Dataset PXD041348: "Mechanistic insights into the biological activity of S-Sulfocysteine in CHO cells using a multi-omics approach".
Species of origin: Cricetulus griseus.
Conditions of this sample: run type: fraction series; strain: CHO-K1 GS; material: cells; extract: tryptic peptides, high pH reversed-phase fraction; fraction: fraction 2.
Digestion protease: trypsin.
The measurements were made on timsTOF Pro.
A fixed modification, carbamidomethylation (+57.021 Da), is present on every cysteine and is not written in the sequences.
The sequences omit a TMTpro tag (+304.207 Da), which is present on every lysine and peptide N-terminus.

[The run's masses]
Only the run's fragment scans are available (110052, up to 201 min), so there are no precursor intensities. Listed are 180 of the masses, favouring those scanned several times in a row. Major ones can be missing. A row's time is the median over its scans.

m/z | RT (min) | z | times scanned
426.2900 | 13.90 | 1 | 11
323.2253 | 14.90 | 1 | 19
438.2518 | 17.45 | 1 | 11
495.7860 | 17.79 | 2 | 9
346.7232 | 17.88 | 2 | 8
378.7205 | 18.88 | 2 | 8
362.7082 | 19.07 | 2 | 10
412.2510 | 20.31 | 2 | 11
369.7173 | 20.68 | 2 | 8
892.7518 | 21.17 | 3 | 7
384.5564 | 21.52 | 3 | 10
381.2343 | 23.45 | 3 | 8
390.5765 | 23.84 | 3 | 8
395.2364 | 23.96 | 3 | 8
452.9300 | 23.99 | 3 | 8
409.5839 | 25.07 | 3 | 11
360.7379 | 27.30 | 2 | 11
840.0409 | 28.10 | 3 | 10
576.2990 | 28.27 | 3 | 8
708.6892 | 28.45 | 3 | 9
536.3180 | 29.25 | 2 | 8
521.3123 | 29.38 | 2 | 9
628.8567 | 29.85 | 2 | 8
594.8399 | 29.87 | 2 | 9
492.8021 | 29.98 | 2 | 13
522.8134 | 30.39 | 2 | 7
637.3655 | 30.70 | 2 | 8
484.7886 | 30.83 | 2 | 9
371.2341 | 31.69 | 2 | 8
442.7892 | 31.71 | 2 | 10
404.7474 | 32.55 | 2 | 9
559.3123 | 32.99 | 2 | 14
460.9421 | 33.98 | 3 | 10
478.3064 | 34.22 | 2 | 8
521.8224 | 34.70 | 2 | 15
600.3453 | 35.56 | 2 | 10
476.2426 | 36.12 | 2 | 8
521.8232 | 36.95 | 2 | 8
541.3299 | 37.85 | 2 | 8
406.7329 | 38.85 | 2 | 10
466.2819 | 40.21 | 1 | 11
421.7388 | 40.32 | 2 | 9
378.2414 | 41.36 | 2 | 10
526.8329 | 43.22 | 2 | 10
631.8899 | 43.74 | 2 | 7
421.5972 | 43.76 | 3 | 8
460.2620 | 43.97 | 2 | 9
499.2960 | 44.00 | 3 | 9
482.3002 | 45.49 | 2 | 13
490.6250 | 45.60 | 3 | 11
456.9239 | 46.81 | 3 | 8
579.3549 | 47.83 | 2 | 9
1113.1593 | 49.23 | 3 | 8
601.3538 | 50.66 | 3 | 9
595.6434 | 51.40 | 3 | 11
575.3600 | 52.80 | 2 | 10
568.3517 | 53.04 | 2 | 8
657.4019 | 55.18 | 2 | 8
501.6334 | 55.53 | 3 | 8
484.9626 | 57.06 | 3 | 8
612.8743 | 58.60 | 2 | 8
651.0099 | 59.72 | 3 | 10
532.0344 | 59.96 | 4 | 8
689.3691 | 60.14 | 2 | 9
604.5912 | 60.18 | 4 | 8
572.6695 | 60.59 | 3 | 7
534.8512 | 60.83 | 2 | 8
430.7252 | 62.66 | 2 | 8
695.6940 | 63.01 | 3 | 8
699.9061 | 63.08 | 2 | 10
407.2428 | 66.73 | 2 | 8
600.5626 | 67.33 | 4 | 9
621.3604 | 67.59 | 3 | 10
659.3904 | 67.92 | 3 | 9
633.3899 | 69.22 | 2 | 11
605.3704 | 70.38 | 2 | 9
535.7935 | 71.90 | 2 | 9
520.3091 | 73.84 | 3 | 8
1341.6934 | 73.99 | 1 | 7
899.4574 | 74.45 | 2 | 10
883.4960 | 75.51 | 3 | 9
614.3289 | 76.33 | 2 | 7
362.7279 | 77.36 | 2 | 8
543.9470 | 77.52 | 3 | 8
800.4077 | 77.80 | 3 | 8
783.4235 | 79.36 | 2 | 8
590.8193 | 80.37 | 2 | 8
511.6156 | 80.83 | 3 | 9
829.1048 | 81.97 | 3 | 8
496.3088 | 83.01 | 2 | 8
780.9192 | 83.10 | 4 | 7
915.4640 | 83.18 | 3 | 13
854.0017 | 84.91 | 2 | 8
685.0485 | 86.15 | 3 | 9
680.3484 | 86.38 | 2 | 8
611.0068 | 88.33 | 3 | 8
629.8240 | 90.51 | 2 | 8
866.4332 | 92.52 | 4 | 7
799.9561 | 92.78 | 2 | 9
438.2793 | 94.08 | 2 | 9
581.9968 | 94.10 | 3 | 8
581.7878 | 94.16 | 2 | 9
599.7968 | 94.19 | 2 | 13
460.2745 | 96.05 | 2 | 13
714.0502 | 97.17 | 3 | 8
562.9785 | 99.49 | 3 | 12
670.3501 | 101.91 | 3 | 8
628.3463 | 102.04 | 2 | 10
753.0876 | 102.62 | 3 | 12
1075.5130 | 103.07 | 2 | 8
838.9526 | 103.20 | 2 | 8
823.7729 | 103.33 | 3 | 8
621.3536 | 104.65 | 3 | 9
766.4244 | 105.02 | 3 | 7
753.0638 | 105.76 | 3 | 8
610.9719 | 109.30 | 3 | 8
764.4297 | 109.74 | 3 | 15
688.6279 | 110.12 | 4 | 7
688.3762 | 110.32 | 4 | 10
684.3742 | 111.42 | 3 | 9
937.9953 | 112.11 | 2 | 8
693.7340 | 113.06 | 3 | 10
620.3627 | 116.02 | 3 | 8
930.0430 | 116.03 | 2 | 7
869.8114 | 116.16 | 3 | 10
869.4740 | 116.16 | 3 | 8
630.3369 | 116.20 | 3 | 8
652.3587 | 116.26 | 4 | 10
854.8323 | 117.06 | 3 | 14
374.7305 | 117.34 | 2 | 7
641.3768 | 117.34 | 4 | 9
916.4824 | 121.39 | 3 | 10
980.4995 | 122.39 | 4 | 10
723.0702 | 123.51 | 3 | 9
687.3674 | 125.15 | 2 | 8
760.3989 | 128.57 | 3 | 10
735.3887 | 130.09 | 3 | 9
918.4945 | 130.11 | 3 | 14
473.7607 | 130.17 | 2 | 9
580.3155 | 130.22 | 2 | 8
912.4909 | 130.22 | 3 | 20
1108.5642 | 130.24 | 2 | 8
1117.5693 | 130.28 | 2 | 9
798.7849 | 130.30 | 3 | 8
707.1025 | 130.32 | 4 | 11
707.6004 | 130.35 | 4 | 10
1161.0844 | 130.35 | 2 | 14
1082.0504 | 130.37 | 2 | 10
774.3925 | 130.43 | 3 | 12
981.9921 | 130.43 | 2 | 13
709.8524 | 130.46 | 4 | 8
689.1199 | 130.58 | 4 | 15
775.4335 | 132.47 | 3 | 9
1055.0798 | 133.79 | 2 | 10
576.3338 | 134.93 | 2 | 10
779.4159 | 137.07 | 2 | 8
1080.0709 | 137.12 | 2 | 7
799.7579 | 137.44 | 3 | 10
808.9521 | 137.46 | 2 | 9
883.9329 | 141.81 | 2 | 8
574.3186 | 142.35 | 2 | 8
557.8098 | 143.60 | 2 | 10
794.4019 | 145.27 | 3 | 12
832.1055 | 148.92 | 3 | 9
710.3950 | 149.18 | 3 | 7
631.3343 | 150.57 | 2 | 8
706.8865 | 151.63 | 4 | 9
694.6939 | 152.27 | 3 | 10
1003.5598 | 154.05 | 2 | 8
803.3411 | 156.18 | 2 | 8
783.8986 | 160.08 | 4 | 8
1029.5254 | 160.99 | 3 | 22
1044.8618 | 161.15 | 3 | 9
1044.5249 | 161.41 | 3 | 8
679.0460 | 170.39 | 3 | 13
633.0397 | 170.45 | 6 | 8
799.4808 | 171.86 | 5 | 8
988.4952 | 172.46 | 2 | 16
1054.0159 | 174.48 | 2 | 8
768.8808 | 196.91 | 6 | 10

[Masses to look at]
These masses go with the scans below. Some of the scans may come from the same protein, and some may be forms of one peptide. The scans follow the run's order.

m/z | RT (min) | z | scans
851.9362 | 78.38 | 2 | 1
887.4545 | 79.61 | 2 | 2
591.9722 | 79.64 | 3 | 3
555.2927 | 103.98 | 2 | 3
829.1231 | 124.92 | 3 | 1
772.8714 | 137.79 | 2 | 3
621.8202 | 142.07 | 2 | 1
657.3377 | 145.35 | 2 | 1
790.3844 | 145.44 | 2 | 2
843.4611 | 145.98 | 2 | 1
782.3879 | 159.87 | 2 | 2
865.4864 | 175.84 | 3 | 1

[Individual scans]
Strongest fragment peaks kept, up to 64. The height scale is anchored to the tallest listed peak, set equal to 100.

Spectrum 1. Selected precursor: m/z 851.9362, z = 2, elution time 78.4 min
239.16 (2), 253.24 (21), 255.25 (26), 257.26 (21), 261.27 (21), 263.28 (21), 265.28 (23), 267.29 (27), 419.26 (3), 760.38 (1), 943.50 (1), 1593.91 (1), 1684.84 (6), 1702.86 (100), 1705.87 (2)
Proposed peptide: NPEDCAGFGK (possible, 60%)
From: Microsomal glutathione S-transferase 1 (H671_8g19410, A0A061HWY0), if the peptide is right
Peaks accounted for: p 1702.86, b1 419.26, b4 760.38, y6 943.50

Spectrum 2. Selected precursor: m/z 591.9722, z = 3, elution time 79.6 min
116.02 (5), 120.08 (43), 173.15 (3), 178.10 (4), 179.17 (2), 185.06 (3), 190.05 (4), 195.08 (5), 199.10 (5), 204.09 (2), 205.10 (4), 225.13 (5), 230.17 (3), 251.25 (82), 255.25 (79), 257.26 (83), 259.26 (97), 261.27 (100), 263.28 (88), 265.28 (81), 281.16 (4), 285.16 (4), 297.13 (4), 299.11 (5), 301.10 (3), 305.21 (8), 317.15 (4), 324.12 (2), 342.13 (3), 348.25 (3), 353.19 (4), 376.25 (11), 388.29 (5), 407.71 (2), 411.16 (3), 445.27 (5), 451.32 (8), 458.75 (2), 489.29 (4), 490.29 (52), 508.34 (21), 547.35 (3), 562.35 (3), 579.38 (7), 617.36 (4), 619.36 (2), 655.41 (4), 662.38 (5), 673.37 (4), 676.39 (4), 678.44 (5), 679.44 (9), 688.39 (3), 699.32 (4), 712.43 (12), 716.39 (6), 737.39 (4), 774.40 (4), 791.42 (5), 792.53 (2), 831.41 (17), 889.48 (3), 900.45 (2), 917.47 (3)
Proposed peptide: ANPEDCAGFGK (confident, 99%)
From: Microsomal glutathione S-transferase 1 (H671_8g19410, A0A061HWY0)
Peaks accounted for: b2 490.29, immonium F 120.08, y2 508.34, b5 831.41, y4 712.43, b1 376.25, y1 451.32, intact tag 305.21, b4 716.39, y3 655.41, a4 688.39

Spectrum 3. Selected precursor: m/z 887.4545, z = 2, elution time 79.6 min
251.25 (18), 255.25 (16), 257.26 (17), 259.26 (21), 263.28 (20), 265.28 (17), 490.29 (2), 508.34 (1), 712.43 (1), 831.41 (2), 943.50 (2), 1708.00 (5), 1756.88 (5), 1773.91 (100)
Same neutral mass as scan 2, in a different charge state and at about the same time. The peaks in common include scan 2's b2, b5, y2 and y4.
Proposed peptide: ANPEDCAGFGK (probable, 90%)
From: Microsomal glutathione S-transferase 1 (H671_8g19410, A0A061HWY0)
Peaks accounted for: p 1773.91, b2 490.29, y6 943.50, b5 831.41, y4 712.43, y2 508.34

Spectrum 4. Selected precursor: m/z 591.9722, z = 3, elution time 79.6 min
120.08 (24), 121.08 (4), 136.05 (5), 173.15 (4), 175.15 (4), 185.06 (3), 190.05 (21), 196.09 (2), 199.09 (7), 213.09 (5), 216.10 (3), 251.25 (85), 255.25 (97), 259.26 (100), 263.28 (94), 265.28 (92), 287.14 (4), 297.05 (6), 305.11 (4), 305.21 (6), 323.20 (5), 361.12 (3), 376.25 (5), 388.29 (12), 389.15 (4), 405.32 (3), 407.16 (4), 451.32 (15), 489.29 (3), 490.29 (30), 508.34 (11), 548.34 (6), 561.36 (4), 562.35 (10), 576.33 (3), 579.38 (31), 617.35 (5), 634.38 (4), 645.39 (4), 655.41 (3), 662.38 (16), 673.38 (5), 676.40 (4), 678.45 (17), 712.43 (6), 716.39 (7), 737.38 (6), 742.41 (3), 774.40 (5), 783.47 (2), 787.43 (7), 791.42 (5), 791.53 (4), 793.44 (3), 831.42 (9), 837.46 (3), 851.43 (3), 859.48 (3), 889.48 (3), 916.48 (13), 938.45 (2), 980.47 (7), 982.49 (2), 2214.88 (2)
Same precursor as scan 2 and at about the same time. Recurring here: scan 2's b1, b2, b4, b5, y1, y2, y3 and y4.
Proposed peptide: ANPEDCAGFGK (probable, 90%)
From: Microsomal glutathione S-transferase 1 (H671_8g19410, A0A061HWY0)
Peaks accounted for: b2 490.29, immonium F 120.08, y1 451.32, y2 508.34, b5 831.42, b4 716.39, intact tag 305.21, y4 712.43, b1 376.25, y3 655.41, y5 783.47

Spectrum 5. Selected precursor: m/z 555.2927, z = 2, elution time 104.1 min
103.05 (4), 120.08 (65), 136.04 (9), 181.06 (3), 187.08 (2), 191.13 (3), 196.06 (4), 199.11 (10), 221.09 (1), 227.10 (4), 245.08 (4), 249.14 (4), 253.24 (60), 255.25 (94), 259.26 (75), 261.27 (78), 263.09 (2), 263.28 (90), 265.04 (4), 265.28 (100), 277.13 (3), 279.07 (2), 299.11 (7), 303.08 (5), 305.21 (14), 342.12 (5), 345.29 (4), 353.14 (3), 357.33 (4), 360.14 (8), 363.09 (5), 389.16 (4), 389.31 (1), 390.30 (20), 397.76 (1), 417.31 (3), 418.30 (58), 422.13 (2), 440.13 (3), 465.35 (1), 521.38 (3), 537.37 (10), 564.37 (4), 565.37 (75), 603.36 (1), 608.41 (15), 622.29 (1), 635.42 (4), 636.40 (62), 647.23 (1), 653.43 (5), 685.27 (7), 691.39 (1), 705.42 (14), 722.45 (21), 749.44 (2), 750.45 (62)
Proposed peptide: IFANPED (probable, 90%)
From: Microsomal glutathione S-transferase 1 (H671_8g19410, A0A061HWY0)
Peaks accounted for: b2 565.37, immonium F 120.08, b3 636.40, b4 750.45, b1 418.30, a4 722.45, a1 390.30, a3 608.41, intact tag 305.21, a2 537.37, y3 360.14, y3-H2O 342.12, y2-H2O 245.08, y2 263.09

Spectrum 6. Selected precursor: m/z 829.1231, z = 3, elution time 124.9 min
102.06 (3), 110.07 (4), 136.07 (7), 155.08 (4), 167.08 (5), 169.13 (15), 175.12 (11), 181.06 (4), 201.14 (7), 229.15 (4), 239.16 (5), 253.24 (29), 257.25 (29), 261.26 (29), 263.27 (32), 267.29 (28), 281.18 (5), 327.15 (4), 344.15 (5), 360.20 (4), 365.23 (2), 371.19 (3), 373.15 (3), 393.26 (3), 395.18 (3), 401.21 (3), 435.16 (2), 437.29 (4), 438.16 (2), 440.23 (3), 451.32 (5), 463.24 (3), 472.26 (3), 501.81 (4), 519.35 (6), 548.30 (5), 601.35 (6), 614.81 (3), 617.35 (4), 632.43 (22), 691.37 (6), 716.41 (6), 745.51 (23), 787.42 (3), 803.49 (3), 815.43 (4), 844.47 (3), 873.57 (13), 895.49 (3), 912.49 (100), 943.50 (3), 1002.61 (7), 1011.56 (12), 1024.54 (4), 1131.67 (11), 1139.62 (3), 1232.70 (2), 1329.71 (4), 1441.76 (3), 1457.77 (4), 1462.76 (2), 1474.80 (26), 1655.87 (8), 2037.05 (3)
Proposed peptide: TILLQEETNQVPVDQLGQR (confident, 99%)
From: Ubiquitin carboxyl-terminal hydrolase 40 (Usp40, A0A8C2LMQ1)
Peaks accounted for: y8 912.49, b10 1474.80, b4 745.51, b3 632.43, b5 873.57, y9 1011.56, y1 175.12, b6 1002.61, b2 519.35, y5 601.35, internal-TNQ 344.15, y7 815.43, y3 360.20, b10-NH3 1457.77, b9-NH3 1329.71, immonium E 102.06, internal-LQE 371.19, y10 1139.62, b8 1232.70

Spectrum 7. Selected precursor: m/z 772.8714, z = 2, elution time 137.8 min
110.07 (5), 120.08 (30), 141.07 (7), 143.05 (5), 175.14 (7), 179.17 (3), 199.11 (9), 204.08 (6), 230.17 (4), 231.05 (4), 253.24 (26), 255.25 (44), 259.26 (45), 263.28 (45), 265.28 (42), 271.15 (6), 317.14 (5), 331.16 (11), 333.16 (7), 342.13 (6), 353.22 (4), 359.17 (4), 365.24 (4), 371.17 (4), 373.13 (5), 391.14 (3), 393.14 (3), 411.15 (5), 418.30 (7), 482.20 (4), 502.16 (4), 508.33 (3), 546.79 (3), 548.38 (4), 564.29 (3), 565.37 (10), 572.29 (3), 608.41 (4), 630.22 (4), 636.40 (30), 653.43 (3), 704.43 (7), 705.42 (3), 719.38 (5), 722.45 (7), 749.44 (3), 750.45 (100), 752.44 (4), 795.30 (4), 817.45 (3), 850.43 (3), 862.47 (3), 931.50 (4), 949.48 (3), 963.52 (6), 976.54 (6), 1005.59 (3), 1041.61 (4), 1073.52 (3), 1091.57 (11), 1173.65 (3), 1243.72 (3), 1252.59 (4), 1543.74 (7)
Relative to scan 5, the neutral mass is about 435.16 Da heavier. Recurring here: that scan's b1, b2, b3 and b4. Moved by the same mass: that scan's y3 to 795.30 (y7 here).
Proposed peptide: IFANPEDCAGF (confident, 99%)
From: Microsomal glutathione S-transferase 1 (H671_8g19410, A0A061HWY0)
Peaks accounted for: b4 750.45, b3 636.40, immonium F 120.08, b7 1091.57, b2 565.37, a4 722.45, b1 418.30, internal-PED 342.13, b6 976.54, y7 795.30, internal-PEDCAG 630.22, a3 608.41, internal-PEDC 502.16

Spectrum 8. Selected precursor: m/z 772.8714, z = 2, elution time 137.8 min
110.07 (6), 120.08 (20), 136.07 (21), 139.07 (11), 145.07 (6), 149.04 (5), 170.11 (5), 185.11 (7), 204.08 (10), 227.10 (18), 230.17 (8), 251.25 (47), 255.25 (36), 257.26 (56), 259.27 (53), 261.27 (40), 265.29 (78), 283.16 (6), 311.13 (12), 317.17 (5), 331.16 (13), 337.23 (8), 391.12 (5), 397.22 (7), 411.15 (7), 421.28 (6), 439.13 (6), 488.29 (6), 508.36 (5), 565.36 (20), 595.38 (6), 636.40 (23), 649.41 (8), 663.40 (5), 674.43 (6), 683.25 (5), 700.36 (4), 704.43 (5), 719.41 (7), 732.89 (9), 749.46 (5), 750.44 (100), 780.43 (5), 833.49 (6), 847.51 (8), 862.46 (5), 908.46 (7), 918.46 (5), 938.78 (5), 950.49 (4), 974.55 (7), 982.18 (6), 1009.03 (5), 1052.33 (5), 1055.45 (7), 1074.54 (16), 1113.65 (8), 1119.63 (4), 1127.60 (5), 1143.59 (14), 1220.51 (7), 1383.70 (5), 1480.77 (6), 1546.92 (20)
Proposed peptide: not identified

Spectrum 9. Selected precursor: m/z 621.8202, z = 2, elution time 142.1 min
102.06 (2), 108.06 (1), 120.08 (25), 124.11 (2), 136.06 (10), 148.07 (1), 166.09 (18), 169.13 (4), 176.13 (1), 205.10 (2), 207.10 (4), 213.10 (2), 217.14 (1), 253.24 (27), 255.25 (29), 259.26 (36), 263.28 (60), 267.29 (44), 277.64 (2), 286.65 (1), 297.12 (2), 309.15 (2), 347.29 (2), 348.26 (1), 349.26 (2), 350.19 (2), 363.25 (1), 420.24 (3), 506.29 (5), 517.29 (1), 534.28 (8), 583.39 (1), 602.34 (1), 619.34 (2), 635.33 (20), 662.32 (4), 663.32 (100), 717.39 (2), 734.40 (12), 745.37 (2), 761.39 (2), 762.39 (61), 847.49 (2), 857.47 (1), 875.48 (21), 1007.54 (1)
Proposed peptide: DNEVLMAF (confident, 98%)
From: Microsomal glutathione S-transferase 1 (H671_8g19410, A0A061HWY0)
Peaks accounted for: b3 663.32, b4 762.39, immonium F 120.08, b5 875.48, a3 635.33, y1 166.09, a4 734.40, b2 534.28, a2 506.29, b1 420.24, a5 847.49, immonium E 102.06, b4-NH3 745.37, b5-H2O 857.47

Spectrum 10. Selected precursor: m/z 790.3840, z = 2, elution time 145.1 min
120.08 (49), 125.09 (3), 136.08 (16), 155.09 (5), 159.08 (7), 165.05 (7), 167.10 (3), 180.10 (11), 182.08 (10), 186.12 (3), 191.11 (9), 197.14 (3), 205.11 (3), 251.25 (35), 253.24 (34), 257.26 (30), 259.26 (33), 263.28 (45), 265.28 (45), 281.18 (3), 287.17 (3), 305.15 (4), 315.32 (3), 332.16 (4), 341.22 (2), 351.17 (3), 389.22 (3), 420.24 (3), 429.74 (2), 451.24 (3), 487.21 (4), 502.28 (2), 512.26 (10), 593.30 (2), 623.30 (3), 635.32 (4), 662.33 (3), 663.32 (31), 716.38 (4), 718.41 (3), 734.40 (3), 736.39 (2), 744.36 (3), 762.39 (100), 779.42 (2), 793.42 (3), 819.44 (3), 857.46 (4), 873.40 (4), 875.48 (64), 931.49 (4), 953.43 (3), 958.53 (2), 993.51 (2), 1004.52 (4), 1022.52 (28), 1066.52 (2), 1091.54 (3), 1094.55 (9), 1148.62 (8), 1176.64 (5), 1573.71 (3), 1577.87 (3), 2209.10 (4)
Relative to scan 9, the neutral mass is about 337.13 Da heavier. The peaks in common include that scan's b1, b3, b4 and b5.
Proposed peptide: DNEVLM[+15.9949]AFASY (confident, 99%)
From: Microsomal glutathione S-transferase 1 (H671_8g19410, A0A061HWY0)
Peaks accounted for: b4 762.39, b5 875.48, immonium F 120.08, b3 663.32, b6 1022.52, immonium Y 136.08, y1 182.08, internal-AS 159.08, internal-LM[+15.9949]A 332.16, y4 487.21, a3 635.32, b6-H2O 1004.52, b5-H2O 857.46, a4 734.40, b1 420.24

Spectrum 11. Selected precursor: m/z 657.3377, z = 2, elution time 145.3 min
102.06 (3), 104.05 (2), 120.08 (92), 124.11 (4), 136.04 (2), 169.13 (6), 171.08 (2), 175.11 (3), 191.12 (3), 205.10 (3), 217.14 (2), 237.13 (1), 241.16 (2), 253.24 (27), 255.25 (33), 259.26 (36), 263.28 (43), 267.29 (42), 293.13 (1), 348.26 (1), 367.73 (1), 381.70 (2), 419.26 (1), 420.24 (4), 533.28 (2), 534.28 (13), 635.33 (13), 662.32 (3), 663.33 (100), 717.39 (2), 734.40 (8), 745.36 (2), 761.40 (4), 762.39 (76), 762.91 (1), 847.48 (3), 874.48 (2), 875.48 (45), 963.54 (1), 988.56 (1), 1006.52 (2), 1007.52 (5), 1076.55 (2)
Relative to scan 9, the neutral mass is about 71.04 Da heavier. Recurring here: that scan's b1, b2, b3, b4 and b5. Shifted by that mass: that scan's y1 to 237.13 (y2 here).
Proposed peptide: DNEVLMAFA (confident, 99%)
From: Microsomal glutathione S-transferase 1 (H671_8g19410, A0A061HWY0)
Peaks accounted for: b3 663.33, immonium F 120.08, b4 762.39, b5 875.48, a3 635.33, b2 534.28, a4 734.40, b1 420.24, a5 847.48, immonium E 102.06, b6 1006.52, immonium M 104.05, y2 237.13

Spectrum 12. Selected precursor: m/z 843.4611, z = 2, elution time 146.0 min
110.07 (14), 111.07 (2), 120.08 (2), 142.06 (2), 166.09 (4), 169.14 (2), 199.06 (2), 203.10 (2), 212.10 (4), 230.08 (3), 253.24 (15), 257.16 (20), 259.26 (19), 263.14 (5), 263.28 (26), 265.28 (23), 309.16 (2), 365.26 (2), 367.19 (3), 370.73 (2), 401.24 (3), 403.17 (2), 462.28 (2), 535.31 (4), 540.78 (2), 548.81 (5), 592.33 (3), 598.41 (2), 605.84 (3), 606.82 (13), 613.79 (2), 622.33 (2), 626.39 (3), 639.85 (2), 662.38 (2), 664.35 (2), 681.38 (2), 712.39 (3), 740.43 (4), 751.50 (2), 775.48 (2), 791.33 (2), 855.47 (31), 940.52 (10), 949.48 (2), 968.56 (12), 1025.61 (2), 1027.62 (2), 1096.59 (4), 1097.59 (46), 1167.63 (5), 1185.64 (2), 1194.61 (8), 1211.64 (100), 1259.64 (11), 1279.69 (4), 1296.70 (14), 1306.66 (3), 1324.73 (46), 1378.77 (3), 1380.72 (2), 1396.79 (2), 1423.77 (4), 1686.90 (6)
Proposed peptide: AHLNDIENIVPF (confident, 99%)
From: Microsomal glutathione S-transferase 1 (H671_8g19410, A0A061HWY0)
Peaks accounted for: b8 1211.64, b7 1097.59, b9 1324.73, b5 855.47, immonium H 110.07, b6 968.56, b8-NH3 1194.61, y2 263.14, b4 740.43, b10 1423.77, b10++ 712.39, internal-ND 230.08, b3 626.39, b7-NH3++ 540.78, immonium F 120.08

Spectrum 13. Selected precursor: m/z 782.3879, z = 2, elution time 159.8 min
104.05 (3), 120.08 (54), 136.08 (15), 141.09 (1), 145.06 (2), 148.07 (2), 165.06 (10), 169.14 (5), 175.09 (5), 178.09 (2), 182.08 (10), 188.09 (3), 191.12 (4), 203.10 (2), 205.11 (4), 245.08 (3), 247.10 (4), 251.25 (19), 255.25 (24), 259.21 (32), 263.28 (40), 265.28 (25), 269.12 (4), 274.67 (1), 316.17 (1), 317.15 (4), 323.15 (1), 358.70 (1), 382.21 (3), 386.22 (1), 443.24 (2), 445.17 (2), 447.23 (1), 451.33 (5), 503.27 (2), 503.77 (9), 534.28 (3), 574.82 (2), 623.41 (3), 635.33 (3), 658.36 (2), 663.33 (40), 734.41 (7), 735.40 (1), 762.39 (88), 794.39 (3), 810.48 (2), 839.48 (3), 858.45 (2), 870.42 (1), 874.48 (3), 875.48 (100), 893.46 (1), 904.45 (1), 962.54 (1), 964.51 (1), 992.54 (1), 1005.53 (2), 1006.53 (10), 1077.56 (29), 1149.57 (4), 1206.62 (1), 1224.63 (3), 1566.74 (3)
Against scan 10, this peptide measures about 15.99 Da lighter. Shared peaks include that scan's b3, b4, b5 and y1. Moved by the same mass: scan 10's b6 to 1006.53.
Proposed peptide: DNEVLMAFASY (confident, 99%)
From: Microsomal glutathione S-transferase 1 (H671_8g19410, A0A061HWY0)
Peaks accounted for: b5 875.48, b4 762.39, immonium F 120.08, b3 663.33, b7 1077.56, immonium Y 136.08, y1 182.08, b6 1006.53, a4 734.41, y2 269.12, immonium M 104.05, a3 635.33, b2 534.28, b8 1224.63, b5-NH3 858.45, b8-H2O 1206.62

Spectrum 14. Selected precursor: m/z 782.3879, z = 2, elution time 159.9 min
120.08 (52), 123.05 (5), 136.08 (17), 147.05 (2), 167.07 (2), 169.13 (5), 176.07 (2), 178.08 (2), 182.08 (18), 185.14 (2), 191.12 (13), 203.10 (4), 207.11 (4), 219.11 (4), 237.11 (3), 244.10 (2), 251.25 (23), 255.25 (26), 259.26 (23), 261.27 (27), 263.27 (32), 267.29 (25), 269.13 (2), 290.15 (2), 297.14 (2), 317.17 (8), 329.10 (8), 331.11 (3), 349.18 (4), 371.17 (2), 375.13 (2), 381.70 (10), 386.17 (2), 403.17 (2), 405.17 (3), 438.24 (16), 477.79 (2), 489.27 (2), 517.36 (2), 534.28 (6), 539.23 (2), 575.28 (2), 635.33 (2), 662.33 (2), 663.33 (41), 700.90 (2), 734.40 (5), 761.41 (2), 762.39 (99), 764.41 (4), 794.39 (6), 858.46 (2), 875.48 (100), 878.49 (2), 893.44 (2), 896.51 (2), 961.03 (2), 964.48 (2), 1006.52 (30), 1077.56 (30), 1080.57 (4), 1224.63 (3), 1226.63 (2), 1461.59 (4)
The same precursor as scan 13 and at about the same time. Shared peaks include scan 13's b2, b3, b4, b5, b6, b7, b8 and y1.
Proposed peptide: DNEVLMAFASY (confident, 99%)
From: Microsomal glutathione S-transferase 1 (H671_8g19410, A0A061HWY0)
Peaks accounted for: b5 875.48, b4 762.39, immonium F 120.08, b3 663.33, b6 1006.52, b7 1077.56, y1 182.08, immonium Y 136.08, internal-AF-CO 191.12, b2 534.28, a4 734.40, internal-AF 219.11, b8 1224.63, b5-NH3 858.46, a3 635.33, internal-NE 244.10

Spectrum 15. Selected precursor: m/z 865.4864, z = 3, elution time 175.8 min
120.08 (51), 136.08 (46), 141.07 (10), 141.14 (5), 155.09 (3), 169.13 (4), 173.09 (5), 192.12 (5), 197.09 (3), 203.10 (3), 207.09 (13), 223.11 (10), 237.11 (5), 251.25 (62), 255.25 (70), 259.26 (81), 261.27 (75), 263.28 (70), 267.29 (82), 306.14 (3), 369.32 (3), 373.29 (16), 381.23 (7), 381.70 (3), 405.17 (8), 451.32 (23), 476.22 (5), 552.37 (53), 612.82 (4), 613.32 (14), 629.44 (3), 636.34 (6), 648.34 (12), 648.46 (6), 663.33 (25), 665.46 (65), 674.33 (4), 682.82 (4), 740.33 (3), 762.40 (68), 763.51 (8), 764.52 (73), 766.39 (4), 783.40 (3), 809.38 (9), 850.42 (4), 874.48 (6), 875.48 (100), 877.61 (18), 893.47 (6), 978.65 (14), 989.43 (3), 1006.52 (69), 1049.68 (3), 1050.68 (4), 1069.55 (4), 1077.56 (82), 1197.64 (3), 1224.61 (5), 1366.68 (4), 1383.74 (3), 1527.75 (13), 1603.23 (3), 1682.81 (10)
Against scan 13, the neutral mass is about 1030.68 Da heavier. Recurring here: that scan's b3, b4, b5, b6, b7 and b8.
Proposed peptide: DNEVLMAFASYATIVLTK (confident, 99%)
From: Microsomal glutathione S-transferase 1 (H671_8g19410, A0A061HWY0)
Peaks accounted for: b5 875.48, b7 1077.56, y4 764.52, b6 1006.52, b4 762.40, y3 665.46, y2 552.37, immonium F 120.08, immonium Y 136.08, b3 663.33, y1 451.32, y5 877.61, y6 978.65, b11-H2O 1527.75, b8 1224.61, internal-AT 173.09, internal-FAS 306.14

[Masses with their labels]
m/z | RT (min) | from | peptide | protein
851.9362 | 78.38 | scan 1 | NPEDCAGFGK (uncertain) | Microsomal glutathione S-transferase 1 (A0A061HWY0), if the peptide is right
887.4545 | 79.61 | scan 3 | ANPEDCAGFGK | Microsomal glutathione S-transferase 1 (A0A061HWY0)
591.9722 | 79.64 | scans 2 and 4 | ANPEDCAGFGK | Microsomal glutathione S-transferase 1 (A0A061HWY0)
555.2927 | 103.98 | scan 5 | IFANPED | Microsomal glutathione S-transferase 1 (A0A061HWY0)
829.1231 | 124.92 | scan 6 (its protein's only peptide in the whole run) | TILLQEETNQVPVDQLGQR | Usp40 (rests on one peptide)
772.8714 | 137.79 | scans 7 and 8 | IFANPEDCAGF | Microsomal glutathione S-transferase 1 (A0A061HWY0)
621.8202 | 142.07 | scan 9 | DNEVLMAF | Microsomal glutathione S-transferase 1 (A0A061HWY0)
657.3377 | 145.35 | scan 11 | DNEVLMAFA | Microsomal glutathione S-transferase 1 (A0A061HWY0)
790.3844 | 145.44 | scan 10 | DNEVLM[+15.9949]AFASY | Microsomal glutathione S-transferase 1 (A0A061HWY0)
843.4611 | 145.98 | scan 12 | AHLNDIENIVPF | Microsomal glutathione S-transferase 1 (A0A061HWY0)
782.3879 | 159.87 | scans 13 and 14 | DNEVLMAFASY | Microsomal glutathione S-transferase 1 (A0A061HWY0)
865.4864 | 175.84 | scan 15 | DNEVLMAFASYATIVLTK | Microsomal glutathione S-transferase 1 (A0A061HWY0)

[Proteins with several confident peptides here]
- Scans 2, 3, 4, 5, 7, 9, 10, 11, 12, 13, 14 and 15: 8 peptides of Microsomal glutathione S-transferase 1 (H671_8g19410, A0A061HWY0). These scans cover residues 100-117, 134-146 and 166-177 of its 246 residues. Scan 1 may belong here too.